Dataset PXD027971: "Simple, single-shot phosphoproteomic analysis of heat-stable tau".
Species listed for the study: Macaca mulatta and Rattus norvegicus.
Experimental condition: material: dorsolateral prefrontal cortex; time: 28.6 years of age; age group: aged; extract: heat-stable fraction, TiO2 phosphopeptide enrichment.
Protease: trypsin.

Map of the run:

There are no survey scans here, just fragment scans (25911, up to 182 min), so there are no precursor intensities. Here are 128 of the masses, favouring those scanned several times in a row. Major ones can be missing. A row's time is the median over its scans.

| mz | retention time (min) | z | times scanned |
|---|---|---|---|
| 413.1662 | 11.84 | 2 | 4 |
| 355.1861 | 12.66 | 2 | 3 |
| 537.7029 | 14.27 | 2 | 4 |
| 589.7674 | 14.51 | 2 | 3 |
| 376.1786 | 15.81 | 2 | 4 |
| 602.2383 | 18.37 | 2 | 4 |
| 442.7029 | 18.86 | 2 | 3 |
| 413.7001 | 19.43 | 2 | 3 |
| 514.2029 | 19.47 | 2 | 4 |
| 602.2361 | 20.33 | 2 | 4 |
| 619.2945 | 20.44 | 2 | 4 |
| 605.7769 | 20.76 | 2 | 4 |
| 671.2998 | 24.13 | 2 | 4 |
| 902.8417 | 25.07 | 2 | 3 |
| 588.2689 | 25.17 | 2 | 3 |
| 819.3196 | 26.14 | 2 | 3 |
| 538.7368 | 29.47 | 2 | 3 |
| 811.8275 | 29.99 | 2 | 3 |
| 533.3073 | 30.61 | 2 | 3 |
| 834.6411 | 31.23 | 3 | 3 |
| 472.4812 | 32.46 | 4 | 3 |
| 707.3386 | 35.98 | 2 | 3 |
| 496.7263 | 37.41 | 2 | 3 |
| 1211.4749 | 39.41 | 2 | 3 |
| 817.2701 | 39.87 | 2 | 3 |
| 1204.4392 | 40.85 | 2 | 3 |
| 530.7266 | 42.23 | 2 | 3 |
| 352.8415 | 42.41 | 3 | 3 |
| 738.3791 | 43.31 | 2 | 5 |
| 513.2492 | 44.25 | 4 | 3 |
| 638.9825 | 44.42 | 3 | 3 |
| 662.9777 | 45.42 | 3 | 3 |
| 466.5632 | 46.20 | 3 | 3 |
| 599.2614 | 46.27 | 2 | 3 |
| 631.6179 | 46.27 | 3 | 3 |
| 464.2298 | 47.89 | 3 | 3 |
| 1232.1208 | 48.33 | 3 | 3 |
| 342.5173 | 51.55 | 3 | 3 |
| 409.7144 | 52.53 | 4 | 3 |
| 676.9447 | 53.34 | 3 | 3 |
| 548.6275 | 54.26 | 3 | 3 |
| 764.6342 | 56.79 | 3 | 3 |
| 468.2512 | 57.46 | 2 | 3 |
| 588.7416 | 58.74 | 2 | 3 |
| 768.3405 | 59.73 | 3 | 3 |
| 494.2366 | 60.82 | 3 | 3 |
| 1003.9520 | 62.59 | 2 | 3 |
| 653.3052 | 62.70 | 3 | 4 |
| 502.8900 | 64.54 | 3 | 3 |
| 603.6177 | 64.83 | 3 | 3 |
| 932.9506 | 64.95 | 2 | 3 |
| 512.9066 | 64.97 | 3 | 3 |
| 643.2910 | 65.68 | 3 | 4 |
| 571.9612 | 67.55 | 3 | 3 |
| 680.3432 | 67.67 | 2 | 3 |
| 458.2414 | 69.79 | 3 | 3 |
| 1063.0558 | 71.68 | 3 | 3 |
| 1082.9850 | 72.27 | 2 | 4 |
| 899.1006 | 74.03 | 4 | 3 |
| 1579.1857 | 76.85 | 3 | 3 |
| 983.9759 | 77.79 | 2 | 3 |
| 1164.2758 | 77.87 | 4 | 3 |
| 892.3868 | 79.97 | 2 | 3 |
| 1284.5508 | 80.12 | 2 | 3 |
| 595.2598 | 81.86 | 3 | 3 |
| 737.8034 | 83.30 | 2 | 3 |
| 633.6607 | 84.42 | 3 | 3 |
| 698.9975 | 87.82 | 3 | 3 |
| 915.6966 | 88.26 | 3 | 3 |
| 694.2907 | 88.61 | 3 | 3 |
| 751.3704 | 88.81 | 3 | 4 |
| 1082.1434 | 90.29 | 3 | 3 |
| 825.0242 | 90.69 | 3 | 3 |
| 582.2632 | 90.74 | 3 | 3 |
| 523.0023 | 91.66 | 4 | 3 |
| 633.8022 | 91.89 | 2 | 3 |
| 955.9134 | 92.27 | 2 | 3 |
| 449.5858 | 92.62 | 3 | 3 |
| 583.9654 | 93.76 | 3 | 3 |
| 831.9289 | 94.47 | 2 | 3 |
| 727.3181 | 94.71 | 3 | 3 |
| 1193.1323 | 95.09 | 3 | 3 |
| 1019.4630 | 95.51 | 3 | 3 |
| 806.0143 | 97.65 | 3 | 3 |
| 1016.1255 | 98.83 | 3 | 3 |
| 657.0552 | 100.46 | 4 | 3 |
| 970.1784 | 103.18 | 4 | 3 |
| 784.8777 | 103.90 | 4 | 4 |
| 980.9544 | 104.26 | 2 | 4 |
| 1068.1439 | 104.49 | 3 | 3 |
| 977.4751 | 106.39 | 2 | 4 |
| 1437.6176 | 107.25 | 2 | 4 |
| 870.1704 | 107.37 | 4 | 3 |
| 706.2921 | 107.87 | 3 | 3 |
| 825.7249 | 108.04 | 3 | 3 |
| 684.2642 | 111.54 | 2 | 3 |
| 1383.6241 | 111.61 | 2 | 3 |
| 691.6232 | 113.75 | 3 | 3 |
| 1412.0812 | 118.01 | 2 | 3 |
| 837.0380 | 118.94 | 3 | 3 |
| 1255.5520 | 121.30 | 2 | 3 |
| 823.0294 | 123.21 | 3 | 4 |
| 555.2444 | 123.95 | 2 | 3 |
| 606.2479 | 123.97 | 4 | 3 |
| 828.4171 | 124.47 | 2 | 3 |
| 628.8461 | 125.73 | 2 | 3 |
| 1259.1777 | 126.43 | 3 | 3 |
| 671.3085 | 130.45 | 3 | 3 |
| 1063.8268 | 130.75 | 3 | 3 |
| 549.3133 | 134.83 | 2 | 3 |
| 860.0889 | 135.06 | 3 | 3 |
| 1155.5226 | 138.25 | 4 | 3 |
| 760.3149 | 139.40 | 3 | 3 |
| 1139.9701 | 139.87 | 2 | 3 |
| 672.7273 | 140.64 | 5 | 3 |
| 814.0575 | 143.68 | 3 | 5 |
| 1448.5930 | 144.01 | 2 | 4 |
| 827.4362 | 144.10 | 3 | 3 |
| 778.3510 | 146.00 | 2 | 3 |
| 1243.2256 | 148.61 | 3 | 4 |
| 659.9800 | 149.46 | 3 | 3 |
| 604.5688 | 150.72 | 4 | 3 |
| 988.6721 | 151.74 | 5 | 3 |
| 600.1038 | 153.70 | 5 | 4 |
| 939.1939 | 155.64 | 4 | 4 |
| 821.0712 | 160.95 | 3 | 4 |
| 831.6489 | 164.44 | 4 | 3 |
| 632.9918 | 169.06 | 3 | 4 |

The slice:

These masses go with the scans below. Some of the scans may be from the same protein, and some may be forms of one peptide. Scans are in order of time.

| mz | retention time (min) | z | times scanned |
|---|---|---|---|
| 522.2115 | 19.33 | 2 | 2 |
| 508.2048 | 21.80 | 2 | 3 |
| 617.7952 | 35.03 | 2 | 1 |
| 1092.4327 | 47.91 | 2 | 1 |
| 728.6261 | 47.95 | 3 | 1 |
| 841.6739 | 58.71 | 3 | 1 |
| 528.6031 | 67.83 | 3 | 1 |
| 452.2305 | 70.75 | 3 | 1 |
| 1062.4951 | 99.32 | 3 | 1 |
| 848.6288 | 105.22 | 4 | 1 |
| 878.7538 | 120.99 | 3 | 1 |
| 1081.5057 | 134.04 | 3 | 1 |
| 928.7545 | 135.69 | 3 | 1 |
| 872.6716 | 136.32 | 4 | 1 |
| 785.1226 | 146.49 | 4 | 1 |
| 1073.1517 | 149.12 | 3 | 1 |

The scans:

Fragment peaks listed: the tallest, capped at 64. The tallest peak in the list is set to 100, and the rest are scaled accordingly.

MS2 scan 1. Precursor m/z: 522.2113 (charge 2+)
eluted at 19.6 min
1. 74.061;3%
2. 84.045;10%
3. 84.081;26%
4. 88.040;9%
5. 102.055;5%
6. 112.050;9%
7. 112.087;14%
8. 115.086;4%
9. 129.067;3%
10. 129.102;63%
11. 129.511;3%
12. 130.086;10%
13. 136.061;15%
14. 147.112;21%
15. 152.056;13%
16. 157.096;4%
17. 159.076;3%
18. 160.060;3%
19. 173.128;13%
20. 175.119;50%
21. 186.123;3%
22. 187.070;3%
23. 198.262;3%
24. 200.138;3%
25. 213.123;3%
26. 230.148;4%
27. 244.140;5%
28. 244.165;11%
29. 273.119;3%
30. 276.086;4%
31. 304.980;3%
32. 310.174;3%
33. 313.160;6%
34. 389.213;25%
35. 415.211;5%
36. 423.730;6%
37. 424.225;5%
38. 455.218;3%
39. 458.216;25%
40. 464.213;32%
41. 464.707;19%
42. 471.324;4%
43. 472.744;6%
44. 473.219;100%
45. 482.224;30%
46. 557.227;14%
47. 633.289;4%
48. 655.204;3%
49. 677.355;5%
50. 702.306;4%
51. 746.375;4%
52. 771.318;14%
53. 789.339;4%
Plausible peptides: none found

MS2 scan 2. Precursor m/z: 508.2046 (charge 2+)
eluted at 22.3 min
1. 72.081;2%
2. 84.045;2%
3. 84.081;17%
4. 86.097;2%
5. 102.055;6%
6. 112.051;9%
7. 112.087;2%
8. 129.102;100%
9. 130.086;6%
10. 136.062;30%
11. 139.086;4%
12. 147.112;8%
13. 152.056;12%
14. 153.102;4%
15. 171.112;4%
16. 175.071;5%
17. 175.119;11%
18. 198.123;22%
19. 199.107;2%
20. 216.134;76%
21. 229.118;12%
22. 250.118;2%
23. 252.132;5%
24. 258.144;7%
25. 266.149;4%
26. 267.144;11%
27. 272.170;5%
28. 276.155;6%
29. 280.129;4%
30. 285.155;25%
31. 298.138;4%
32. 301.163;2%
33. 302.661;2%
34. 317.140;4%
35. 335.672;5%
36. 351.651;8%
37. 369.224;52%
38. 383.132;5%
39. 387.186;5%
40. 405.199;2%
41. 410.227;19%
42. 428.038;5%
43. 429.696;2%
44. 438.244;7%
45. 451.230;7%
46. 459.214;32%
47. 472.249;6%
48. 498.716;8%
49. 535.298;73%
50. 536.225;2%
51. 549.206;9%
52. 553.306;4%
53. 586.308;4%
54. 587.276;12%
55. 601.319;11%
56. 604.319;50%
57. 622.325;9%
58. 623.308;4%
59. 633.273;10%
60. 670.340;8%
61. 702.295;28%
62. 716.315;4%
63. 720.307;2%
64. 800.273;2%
Plausible peptides:
* SKS[+79.9663]PS[+79.9663]PPR	0.99
Annotation:
m/z 84.081: imm K-NH3
m/z 112.087: imm R-NH3
m/z 175.119: y1
m/z 198.123: b2-H2O
m/z 199.107: b2-NH3
m/z 216.134: b2
m/z 272.170: y2
m/z 285.155: b3-H3PO4
m/z 317.140: y5++
m/z 351.651: y6-H3PO4++
m/z 369.224: y3
m/z 383.132: b3
m/z 438.244: y4-H3PO4
m/z 459.214: parent-H3PO4++
m/z 535.298: y5-H3PO4
m/z 536.225: y4
m/z 549.206: b5-H3PO4
m/z 633.273: y5
m/z 702.295: y6-H3PO4
m/z 800.273: y6

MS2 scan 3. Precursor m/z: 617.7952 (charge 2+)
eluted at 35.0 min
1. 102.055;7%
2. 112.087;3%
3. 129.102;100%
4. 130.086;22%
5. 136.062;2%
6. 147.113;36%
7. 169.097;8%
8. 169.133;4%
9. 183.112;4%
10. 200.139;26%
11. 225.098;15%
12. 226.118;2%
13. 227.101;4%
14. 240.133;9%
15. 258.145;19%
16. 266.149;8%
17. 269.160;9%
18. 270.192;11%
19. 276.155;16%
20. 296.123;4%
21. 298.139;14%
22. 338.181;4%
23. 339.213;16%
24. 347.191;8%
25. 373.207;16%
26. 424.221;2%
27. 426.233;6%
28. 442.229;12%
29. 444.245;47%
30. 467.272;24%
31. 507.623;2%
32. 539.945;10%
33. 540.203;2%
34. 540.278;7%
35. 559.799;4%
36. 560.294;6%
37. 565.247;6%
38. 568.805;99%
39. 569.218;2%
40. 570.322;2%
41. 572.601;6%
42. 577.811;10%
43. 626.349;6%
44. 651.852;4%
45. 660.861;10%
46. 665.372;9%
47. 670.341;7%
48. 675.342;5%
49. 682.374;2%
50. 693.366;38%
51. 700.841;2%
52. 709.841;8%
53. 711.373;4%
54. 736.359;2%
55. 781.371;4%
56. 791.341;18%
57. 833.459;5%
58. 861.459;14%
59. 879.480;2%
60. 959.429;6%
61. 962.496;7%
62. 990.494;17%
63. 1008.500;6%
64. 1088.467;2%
Plausible peptides:
* RLS[+79.9663]QPEPAEK	0.99
Annotation:
m/z 102.055: imm E
m/z 112.087: imm R-NH3
m/z 129.102: y1-H2O
m/z 130.086: y1-NH3
m/z 147.113: y1
m/z 169.097: PA internal
m/z 226.118: QP internal
m/z 227.101: PE internal
m/z 258.145: y2-H2O
m/z 270.192: b2
m/z 276.155: y2
m/z 298.139: EPA internal
m/z 339.213: b3-H3PO4
m/z 347.191: y3
m/z 426.233: y4-H2O
m/z 444.245: y4
m/z 467.272: b4-H3PO4
m/z 565.247: b4
m/z 568.805: parent-H3PO4++
m/z 670.341: y6
m/z 693.366: b6-H3PO4
m/z 781.371: y7-NH3
m/z 791.341: b6
m/z 861.459: b8-H3PO4
m/z 959.429: b8
m/z 990.494: b9-H3PO4
m/z 1088.467: b9

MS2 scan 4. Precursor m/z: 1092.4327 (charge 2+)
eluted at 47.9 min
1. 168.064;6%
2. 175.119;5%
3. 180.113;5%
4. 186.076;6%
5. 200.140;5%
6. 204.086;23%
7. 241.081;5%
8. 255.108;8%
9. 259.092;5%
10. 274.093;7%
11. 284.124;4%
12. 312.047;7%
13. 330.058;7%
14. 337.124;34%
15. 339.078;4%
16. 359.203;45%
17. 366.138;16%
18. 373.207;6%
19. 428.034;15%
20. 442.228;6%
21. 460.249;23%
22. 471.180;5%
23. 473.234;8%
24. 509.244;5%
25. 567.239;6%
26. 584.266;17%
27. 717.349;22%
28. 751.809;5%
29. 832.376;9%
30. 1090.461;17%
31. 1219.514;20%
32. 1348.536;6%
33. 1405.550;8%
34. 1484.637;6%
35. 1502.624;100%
Plausible peptides:
* LSEGS[+79.9663]QPGEEEEDQETPSR	0.55
* LS[+79.9663]EGSQPGEEEEDQETPSR	0.40
Positional isomers that this scan does not fully resolve.
Annotation, assuming the first:
m/z 175.119: y1
m/z 241.081: EE-H2O internal
m/z 259.092: EE internal
m/z 284.124: PGE internal
m/z 359.203: y3
m/z 460.249: y4
m/z 584.266: b6-H3PO4
m/z 717.349: y6
m/z 751.809: y13++
m/z 832.376: y7
m/z 1090.461: y9
m/z 1219.514: y10
m/z 1348.536: y11
m/z 1405.550: y12
m/z 1502.624: y13

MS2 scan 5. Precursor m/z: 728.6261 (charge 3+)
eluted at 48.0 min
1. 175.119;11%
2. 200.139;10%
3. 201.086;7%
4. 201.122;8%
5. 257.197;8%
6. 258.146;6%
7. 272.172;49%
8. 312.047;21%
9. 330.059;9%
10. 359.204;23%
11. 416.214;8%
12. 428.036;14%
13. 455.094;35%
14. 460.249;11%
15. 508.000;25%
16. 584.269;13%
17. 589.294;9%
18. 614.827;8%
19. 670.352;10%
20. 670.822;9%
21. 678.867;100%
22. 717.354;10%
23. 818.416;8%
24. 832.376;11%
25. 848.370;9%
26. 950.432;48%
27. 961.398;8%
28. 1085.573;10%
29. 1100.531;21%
Plausible peptides:
* LSEGS[+79.9663]QPGEEEEDQETPSR	0.80
* LS[+79.9663]EGSQPGEEEEDQETPSR	0.10
Positional isomers that this scan does not fully resolve.
Annotation, assuming the first:
m/z 175.119: y1
m/z 201.122: b2
m/z 359.204: y3
m/z 460.249: y4
m/z 584.269: b6-H3PO4
m/z 589.294: y5
m/z 717.354: y6
m/z 832.376: y7

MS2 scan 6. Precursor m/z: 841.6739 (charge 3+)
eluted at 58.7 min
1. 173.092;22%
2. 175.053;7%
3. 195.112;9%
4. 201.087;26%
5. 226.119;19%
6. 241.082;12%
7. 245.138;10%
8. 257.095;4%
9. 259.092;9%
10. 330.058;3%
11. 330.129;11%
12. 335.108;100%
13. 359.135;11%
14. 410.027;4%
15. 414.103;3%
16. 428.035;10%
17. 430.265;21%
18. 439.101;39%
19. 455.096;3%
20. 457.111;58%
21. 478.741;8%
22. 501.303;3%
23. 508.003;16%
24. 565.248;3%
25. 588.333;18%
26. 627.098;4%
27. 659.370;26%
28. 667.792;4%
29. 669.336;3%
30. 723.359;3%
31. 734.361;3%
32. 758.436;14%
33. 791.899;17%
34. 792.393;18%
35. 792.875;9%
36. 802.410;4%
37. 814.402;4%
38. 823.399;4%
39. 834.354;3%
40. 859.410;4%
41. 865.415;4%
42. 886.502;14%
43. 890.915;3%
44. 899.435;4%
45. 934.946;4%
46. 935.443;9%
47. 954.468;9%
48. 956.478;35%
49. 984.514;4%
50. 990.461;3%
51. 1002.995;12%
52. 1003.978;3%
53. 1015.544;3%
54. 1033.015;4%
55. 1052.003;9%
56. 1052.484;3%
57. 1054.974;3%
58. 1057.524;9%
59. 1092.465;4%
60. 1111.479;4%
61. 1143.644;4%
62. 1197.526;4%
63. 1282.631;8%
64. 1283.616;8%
Plausible peptides:
* AEEEAS[+79.9663]T[+79.9663]EEEDKEGAVASAPSVK	0.99
Annotation:
m/z 173.092: a2
m/z 201.087: b2
m/z 330.129: b3
m/z 430.265: y4
m/z 501.303: y5
m/z 588.333: y6
m/z 659.370: y7
m/z 758.436: y8
m/z 823.399: y16++
m/z 886.502: y10
m/z 1015.544: y11
m/z 1143.644: y12

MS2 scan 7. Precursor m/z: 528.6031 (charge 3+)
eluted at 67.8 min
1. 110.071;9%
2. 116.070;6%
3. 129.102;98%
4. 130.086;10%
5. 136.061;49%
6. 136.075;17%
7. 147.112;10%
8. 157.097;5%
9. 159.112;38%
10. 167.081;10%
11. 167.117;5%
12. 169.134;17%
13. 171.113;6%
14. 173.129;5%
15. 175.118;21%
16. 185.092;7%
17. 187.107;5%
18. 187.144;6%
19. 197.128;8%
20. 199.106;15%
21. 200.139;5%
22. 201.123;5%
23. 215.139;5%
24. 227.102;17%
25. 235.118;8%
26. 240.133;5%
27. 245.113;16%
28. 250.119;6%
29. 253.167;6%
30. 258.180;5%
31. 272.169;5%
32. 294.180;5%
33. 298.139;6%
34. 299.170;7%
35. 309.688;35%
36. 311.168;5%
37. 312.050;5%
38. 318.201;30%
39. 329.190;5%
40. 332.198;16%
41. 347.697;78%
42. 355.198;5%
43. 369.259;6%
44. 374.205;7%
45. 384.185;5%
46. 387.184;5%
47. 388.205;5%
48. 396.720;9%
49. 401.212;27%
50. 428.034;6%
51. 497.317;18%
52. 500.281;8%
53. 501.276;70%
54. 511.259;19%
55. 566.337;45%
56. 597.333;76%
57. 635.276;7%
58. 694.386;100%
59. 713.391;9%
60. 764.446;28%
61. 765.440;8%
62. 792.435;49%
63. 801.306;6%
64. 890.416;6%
Plausible peptides:
* LRVQS[+79.9663]PEPPVPER	0.99
Annotation:
m/z 169.134: PV-CO internal
m/z 175.118: y1
m/z 197.128: PV internal
m/z 199.106: PE-CO internal
m/z 227.102: PE internal
m/z 253.167: b2-NH3
m/z 294.180: PPV internal
m/z 299.170: y5++
m/z 332.198: b6-H3PO4++
m/z 347.697: y6++
m/z 369.259: b3
m/z 384.185: y3-NH3
m/z 396.720: b7-H3PO4++
m/z 401.212: y3
m/z 497.317: b4
m/z 500.281: y4
m/z 566.337: b5-H3PO4
m/z 597.333: y5
m/z 694.386: y6
m/z 792.435: b7-H3PO4
m/z 890.416: b7

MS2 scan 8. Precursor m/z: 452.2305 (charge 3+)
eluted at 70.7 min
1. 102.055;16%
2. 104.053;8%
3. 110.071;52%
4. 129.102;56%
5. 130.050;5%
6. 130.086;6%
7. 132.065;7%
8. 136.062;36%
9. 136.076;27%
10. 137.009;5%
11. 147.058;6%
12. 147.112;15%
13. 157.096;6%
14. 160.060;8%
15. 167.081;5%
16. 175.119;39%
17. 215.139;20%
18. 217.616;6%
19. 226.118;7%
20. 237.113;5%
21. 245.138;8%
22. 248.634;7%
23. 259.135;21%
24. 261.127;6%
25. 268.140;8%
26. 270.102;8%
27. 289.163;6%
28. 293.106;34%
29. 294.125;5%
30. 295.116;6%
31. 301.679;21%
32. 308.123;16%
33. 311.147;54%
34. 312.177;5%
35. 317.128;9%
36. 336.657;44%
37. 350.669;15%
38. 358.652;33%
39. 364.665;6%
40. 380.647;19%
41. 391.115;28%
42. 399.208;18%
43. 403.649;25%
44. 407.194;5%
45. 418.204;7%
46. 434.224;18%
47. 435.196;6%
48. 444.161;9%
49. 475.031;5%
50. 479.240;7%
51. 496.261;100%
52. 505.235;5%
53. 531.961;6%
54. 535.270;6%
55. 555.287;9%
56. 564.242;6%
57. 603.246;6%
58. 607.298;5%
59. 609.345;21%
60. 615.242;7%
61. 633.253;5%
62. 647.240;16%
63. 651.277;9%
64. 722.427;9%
Plausible peptides:
* RAS[+79.9663]HTLLPSHR	0.98
Annotation:
m/z 110.071: imm H
m/z 175.119: y1
m/z 217.616: b4-H3PO4++
m/z 248.634: y4++
m/z 268.140: b5-H3PO4++
m/z 308.123: b5-H2O++
m/z 312.177: y2
m/z 317.128: b5++
m/z 364.665: b6-H2O++
m/z 399.208: y3
m/z 434.224: b4-H3PO4
m/z 479.240: y4-NH3
m/z 496.261: y4
m/z 535.270: b5-H3PO4
m/z 609.345: y5
m/z 615.242: b5-H2O
m/z 633.253: b5
m/z 722.427: y6

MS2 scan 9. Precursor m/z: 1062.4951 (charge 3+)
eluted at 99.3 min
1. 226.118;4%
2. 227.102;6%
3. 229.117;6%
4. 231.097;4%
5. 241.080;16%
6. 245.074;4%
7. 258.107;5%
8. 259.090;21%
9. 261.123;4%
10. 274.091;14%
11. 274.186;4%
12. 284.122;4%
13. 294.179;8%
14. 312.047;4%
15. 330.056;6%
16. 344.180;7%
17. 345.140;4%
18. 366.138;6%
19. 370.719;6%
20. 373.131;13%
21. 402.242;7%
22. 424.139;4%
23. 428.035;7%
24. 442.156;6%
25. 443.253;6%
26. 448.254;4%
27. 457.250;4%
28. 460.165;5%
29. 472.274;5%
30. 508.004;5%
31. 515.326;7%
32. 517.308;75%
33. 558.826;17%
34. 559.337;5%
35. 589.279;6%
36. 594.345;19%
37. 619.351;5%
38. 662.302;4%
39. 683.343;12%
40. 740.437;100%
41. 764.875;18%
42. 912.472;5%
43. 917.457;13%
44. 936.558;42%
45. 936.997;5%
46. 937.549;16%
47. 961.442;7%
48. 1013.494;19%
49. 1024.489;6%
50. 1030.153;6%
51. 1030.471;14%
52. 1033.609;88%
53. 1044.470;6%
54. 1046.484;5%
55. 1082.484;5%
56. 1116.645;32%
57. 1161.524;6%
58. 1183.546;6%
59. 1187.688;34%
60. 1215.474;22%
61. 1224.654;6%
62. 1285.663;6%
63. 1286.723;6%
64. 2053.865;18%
Plausible peptides:
* DSSTSYTETKDPSSGQEVAT[+79.9663]PPVPQLQVR via the M+1 peak	0.85
Annotation:
m/z 226.118: PQ internal
m/z 229.117: EV internal
m/z 231.097: TE internal
m/z 258.107: QE internal
m/z 274.186: y2
m/z 294.179: PPV internal
m/z 370.719: y6++
m/z 373.131: b4-H2O
m/z 402.242: y3
m/z 460.165: b5-H2O
m/z 515.326: y4
m/z 517.308: y9++
m/z 558.826: y10-H3PO4++
m/z 594.345: y11-H3PO4++
m/z 740.437: y6
m/z 936.558: y8
m/z 1033.609: y9
m/z 1116.645: y10-H3PO4
m/z 1187.688: y11-H3PO4
m/z 1285.663: y11
m/z 2053.865: b20-H3PO4

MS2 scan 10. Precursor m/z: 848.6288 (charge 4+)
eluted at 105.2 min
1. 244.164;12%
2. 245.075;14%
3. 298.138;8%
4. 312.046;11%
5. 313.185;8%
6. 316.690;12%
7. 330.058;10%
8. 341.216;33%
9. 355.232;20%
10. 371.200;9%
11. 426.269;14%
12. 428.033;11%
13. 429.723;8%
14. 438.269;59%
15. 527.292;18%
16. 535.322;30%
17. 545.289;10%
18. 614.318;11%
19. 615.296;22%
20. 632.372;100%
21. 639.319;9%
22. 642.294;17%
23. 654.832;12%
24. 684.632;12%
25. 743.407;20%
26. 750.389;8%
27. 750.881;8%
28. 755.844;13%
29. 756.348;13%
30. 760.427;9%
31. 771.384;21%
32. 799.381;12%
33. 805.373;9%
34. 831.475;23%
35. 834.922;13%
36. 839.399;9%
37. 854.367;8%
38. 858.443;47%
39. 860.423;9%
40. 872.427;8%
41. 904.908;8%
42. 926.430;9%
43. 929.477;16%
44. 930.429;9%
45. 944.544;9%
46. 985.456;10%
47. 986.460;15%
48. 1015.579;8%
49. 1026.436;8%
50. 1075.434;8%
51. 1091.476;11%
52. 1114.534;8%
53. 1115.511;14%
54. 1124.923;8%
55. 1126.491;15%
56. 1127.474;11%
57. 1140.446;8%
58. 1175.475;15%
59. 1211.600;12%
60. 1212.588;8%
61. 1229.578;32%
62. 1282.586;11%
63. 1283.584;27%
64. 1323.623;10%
Plausible peptides:
* RVDEFPVRDDPS[+79.9663]DVT[+79.9663]DEDEALAQPPPPPK	0.99
Annotation:
m/z 244.164: y2
m/z 245.075: DE internal
m/z 313.185: LAQ internal
m/z 316.690: y6++
m/z 341.216: y3
m/z 371.200: b3
m/z 438.269: y4
m/z 535.322: y5
m/z 615.296: b10++
m/z 632.372: y6
m/z 743.407: y7-NH3
m/z 755.844: b13-H3PO4++
m/z 756.348: b13-H3PO4++ 13C
m/z 760.427: y7
m/z 805.373: b14-H3PO4++
m/z 831.475: y8
m/z 854.367: b14++
m/z 944.544: y9
m/z 1015.579: y10
m/z 1075.434: b18-H3PO4++
m/z 1175.475: b20-H3PO4++
m/z 1229.578: b10

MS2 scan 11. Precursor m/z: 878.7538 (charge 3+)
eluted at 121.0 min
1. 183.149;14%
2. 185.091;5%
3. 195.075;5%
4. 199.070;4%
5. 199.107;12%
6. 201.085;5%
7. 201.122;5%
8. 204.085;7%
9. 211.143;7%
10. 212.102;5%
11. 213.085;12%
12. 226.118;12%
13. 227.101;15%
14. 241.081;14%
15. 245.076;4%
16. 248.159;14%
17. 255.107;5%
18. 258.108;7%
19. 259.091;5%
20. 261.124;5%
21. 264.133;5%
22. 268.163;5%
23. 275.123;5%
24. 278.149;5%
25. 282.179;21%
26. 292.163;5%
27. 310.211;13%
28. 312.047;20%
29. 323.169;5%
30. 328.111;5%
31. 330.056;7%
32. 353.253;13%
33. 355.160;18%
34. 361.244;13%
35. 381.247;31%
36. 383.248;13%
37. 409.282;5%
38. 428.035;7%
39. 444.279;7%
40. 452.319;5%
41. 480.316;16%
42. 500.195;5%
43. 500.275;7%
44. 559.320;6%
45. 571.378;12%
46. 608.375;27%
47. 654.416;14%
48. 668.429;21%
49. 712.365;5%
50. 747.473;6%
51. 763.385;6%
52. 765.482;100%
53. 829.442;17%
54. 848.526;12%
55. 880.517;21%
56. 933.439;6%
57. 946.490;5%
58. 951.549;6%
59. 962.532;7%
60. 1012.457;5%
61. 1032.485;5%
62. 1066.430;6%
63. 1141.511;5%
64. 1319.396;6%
Plausible peptides:
* APLVVQPEQTAS[+79.9663]EEET[+79.9663]PPPLLTK	0.75
* APLVVQPEQT[+79.9663]ASEEET[+79.9663]PPPLLTK	0.25
Positional isomers that this scan does not fully resolve.
Annotation, assuming the first:
m/z 183.149: PL-CO internal
m/z 199.107: PE-CO internal
m/z 211.143: PL internal
m/z 226.118: QP internal
m/z 227.101: PE internal
m/z 241.081: EE-H2O internal
m/z 248.159: y2
m/z 258.108: EQ internal
m/z 259.091: EE internal
m/z 282.179: b3
m/z 292.163: PPP internal
m/z 310.211: PLV internal
m/z 353.253: a4
m/z 355.160: QPE internal
m/z 361.244: y3
m/z 381.247: b4
m/z 383.248: y7++
m/z 452.319: a5
m/z 480.316: b5
m/z 571.378: y5
m/z 608.375: b6
m/z 668.429: y6
m/z 747.473: y7-H2O
m/z 765.482: y7
m/z 848.526: y8-H3PO4
m/z 946.490: y8
m/z 962.532: b9

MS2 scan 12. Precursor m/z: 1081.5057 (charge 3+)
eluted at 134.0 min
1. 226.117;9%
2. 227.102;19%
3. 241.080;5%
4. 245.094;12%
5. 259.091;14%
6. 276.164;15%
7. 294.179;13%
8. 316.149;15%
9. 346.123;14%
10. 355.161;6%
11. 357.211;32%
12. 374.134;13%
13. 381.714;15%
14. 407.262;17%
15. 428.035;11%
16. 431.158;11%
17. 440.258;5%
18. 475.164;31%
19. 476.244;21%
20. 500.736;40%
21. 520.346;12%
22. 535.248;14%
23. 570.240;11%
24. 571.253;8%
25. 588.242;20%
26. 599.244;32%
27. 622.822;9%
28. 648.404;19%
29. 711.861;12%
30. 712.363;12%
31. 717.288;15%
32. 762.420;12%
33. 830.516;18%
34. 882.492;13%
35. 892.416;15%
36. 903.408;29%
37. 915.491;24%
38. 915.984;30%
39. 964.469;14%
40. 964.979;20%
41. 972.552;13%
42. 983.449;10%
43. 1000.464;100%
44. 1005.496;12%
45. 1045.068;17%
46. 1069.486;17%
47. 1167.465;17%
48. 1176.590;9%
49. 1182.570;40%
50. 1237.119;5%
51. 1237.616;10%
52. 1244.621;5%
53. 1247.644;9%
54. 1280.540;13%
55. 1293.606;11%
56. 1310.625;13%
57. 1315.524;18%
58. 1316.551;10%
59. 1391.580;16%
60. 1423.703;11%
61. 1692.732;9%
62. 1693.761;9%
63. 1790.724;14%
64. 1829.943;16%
Plausible peptides:
* SEEEIEPM[+15.9949]EGPAPPVLIQLS[+79.9663]PPNTDAETR	0.90
Annotation:
m/z 226.117: GPA internal
m/z 227.102: EP internal
m/z 241.080: EE-H2O internal
m/z 245.094: PM[+15.9949] internal
m/z 259.091: EE internal
m/z 276.164: y2
m/z 294.179: PPV internal
m/z 346.123: b3
m/z 355.161: EGPA internal
m/z 374.134: EPM[+15.9949] internal
m/z 407.262: PPVL internal
m/z 431.158: PM[+15.9949]EG internal
m/z 475.164: b4
m/z 476.244: y4
m/z 500.736: y9++
m/z 520.346: PPVLI internal
m/z 535.248: y10-H3PO4++
m/z 570.240: b5-H2O
m/z 588.242: b5
m/z 599.244: PM[+15.9949]EGPA internal
m/z 648.404: PPVLIQ internal
m/z 712.363: y13-H3PO4++
m/z 717.288: b6
m/z 903.408: y8
m/z 915.491: y17-H3PO4++
m/z 964.469: y17++
m/z 964.979: y17++ 13C
m/z 983.449: y9-NH3
m/z 1000.464: y9
m/z 1069.486: y10-H3PO4
m/z 1167.465: y10
m/z 1182.570: y11-H3PO4
m/z 1280.540: y11
m/z 1310.625: y12-H3PO4
m/z 1315.524: b12
m/z 1391.580: y12-NH3
m/z 1423.703: y13-H3PO4
m/z 1829.943: y17-H3PO4

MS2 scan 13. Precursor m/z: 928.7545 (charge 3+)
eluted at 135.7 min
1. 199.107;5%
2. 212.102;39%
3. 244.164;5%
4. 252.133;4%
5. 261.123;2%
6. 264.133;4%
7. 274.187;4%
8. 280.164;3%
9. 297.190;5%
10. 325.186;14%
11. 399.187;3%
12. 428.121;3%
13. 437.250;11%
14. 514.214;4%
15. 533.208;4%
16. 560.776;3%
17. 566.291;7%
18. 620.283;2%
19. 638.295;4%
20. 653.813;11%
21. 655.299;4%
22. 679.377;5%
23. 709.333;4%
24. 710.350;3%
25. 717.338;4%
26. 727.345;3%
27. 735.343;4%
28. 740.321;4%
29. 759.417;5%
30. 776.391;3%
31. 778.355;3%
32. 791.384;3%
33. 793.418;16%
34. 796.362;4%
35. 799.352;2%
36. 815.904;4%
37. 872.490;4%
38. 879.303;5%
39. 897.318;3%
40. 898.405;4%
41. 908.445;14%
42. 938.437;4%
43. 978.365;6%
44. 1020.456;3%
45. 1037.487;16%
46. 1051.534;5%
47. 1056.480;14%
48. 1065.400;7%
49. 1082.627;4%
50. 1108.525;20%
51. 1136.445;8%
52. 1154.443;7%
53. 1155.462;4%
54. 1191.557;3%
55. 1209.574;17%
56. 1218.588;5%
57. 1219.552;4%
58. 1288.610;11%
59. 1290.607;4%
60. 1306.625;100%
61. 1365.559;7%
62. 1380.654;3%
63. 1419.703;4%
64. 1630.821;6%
Plausible peptides:
* YPS[+79.9663]PPMGSVSAPNLPTAEDNLEYVR	0.99
Annotation:
m/z 199.107: PT internal
m/z 212.102: PN internal
m/z 261.123: b2
m/z 274.187: y2
m/z 325.186: PNL internal
m/z 399.187: PTAE internal
m/z 428.121: b3
m/z 437.250: y3
m/z 514.214: PTAED internal
m/z 566.291: y4
m/z 653.813: y11++
m/z 679.377: y5
m/z 776.391: y6-NH3
m/z 793.418: y6
m/z 815.904: y14++
m/z 879.303: b8-H2O
m/z 897.318: b8
m/z 898.405: b9-H3PO4
m/z 908.445: y7
m/z 1020.456: y8-NH3
m/z 1037.487: y8
m/z 1056.480: b11-H3PO4
m/z 1065.400: b10-H2O
m/z 1108.525: y9
m/z 1136.445: b11-H2O
m/z 1191.557: y10-H2O
m/z 1209.574: y10
m/z 1288.610: y11-H2O
m/z 1306.625: y11
m/z 1365.559: b13
m/z 1380.654: b14-H3PO4
m/z 1419.703: y12

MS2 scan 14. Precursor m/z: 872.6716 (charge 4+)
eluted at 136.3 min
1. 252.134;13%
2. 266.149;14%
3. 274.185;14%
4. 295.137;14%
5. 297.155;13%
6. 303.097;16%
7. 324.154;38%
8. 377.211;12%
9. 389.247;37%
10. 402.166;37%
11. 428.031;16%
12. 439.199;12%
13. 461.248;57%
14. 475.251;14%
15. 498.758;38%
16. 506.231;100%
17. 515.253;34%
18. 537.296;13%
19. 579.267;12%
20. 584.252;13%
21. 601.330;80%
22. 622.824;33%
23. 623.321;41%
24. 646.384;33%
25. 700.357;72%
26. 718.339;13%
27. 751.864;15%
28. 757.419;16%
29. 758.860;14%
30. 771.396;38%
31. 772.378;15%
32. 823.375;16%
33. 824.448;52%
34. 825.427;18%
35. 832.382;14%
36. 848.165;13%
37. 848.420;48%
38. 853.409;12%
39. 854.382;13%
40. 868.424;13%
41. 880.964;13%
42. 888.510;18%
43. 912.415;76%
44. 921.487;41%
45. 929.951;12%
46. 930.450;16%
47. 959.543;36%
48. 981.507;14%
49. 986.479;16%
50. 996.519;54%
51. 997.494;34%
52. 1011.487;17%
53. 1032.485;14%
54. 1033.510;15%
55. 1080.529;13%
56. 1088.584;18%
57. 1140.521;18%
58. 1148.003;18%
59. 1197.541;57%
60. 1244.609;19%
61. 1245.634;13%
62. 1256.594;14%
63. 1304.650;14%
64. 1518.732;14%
Plausible peptides:
* [+42.0106]-SYGRPPPDVEGMTSLKVDNLTYRTS[+79.9663]PDTLR	0.80
Annotation:
m/z 389.247: y3
m/z 506.231: b4
m/z 601.330: y5
m/z 758.860: y12++
m/z 771.396: y7-H3PO4
m/z 848.165: parent-H3PO4++++
m/z 848.420: parent-H3PO4++++ 13C
m/z 880.964: y15-H3PO4++
m/z 912.415: b8
m/z 929.951: y15++
m/z 930.450: y15++ 13C
m/z 986.479: b18++
m/z 1011.487: b9
m/z 1080.529: y18++
m/z 1140.521: b10
m/z 1197.541: b11

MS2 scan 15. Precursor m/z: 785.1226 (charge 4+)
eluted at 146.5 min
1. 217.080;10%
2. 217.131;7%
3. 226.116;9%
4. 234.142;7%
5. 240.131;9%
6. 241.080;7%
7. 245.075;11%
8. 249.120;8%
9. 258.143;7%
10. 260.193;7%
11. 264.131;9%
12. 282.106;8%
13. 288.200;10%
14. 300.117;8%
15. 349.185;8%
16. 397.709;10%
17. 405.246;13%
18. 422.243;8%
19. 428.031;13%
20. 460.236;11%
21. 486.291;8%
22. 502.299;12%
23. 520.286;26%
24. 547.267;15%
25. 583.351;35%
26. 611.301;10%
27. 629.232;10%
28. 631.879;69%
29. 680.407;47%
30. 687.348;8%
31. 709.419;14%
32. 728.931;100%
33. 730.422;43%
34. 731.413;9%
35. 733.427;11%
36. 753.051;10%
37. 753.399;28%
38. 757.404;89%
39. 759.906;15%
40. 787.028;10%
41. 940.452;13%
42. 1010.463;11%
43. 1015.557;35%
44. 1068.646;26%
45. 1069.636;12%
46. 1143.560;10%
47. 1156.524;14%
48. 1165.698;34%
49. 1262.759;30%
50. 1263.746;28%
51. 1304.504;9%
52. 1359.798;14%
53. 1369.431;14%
Plausible peptides:
* DDPSDVT[+79.9663]DEDEALAQPPPPPKLPLPTFR	0.55
* DDPS[+79.9663]DVTDEDEALAQPPPPPKLPLPTFR	0.30
Positional isomers that this scan does not fully resolve.
Annotation, assuming the first:
m/z 217.080: DE-CO internal
m/z 226.116: QP internal
m/z 245.075: DE internal
m/z 249.120: TF internal
m/z 300.117: a3
m/z 486.291: y13+++
m/z 520.286: y4
m/z 583.351: y10++
m/z 629.232: b6
m/z 631.879: y11++
m/z 680.407: y12++
m/z 728.931: y13++
m/z 730.422: y6
m/z 1068.646: y9
m/z 1165.698: y10
m/z 1262.759: y11
m/z 1359.798: y12
m/z 1369.431: b12

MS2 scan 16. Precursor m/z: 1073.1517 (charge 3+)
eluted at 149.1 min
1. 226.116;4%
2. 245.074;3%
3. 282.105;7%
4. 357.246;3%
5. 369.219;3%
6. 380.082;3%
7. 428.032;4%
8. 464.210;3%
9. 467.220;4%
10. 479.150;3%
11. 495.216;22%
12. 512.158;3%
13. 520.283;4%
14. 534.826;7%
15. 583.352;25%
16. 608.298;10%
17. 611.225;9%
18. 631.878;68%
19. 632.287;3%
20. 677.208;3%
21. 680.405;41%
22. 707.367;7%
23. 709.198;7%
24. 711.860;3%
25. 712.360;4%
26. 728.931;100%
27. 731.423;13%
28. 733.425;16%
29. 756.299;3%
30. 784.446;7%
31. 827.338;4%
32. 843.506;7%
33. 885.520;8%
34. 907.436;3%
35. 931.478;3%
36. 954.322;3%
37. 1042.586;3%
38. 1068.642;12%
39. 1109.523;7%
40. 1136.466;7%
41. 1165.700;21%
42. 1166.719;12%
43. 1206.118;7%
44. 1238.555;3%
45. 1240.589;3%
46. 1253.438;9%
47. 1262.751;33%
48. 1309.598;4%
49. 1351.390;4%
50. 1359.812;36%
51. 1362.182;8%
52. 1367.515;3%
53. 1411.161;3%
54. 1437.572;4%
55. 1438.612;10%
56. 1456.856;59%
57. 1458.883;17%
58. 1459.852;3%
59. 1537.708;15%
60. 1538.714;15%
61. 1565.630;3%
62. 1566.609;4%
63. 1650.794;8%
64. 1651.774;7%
Plausible peptides:
* DDPS[+79.9663]DVT[+79.9663]DEDEALAQPPPPPKLPLPTFR	0.90
Annotation:
m/z 226.116: QP internal
m/z 245.074: DE internal
m/z 380.082: DPS[+79.9663] internal
m/z 479.150: PS[+79.9663]DV internal
m/z 512.158: b5-H3PO4
m/z 520.283: y4
m/z 534.826: y9++
m/z 583.352: y10++
m/z 611.225: b6-H3PO4
m/z 631.878: y11++
m/z 680.405: y12++
m/z 709.198: b6
m/z 728.931: y13++
m/z 784.446: y14-NH3++
m/z 843.506: y7
m/z 1042.586: y19++
m/z 1068.642: y9
m/z 1165.700: y10
m/z 1206.118: y22-H3PO4++
m/z 1262.751: y11
m/z 1351.390: b12-H3PO4
m/z 1359.812: y12
m/z 1456.856: y13

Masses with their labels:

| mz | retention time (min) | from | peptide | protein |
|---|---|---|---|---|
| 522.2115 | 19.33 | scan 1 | not assigned | - |
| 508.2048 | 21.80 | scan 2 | SKS[+79.9663]PS[+79.9663]PPR | ACIN1 |
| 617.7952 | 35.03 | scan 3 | RLS[+79.9663]QPEPAEK | ACIN1 |
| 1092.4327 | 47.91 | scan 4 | LSEGS[+79.9663]QPGEEEEDQETPSR (site uncertain) | ACIN1 |
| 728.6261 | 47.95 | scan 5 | LSEGS[+79.9663]QPGEEEEDQETPSR (site uncertain) | ACIN1 |
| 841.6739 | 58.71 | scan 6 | AEEEAS[+79.9663]T[+79.9663]EEEDKEGAVASAPSVK | Protein scribble homolog (G7N097) |
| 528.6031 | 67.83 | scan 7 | LRVQS[+79.9663]PEPPVPER | Protein scribble homolog (G7N097) |
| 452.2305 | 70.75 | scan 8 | RAS[+79.9663]HTLLPSHR | ACIN1 |
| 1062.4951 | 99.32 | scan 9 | DSSTSYTETKDPSSGQEVAT[+79.9663]PPVPQLQVR via the M+1 peak | ACIN1 |
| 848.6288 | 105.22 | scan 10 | RVDEFPVRDDPS[+79.9663]DVT[+79.9663]DEDEALAQPPPPPK | C9orf86 |
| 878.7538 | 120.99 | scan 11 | APLVVQPEQTAS[+79.9663]EEET[+79.9663]PPPLLTK (site uncertain) | ACIN1 |
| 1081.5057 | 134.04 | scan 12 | SEEEIEPM[+15.9949]EGPAPPVLIQLS[+79.9663]PPNTDAETR | ACIN1 |
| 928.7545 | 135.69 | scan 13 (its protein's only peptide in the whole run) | YPS[+79.9663]PPMGSVSAPNLPTAEDNLEYVR | CRKL (rests on one peptide) |
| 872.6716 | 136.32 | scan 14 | [+42.0106]-SYGRPPPDVEGMTSLKVDNLTYRTS[+79.9663]PDTLR (uncertain) | Srsf2, if the peptide is right |
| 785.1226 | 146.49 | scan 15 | DDPSDVT[+79.9663]DEDEALAQPPPPPKLPLPTFR (site uncertain) | C9orf86 |
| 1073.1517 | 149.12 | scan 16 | DDPS[+79.9663]DVT[+79.9663]DEDEALAQPPPPPKLPLPTFR | C9orf86 |

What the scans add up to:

- Scans 2, 3, 4, 5, 8, 9, 11 and 12: 7 peptides of Apoptotic chromatin condensation inducer in the nucleus (ACIN1, A0A1D5QZ94). These scans cover residues 239-257, 383-390, 398-420, 433-461, 558-568, 662-690 and 707-716 of its 1340 residues.
- Scans 6 and 7: 2 peptides of Protein scribble homolog (EGK_19345, G7N097). These scans cover residues 634-656 and 1428-1440 of its 1612 residues.
- Scans 10, 15 and 16: 2 peptides of Rab-like protein 6 (C9orf86, I0FT90). These scans cover residues 585-620 of its 728 residues.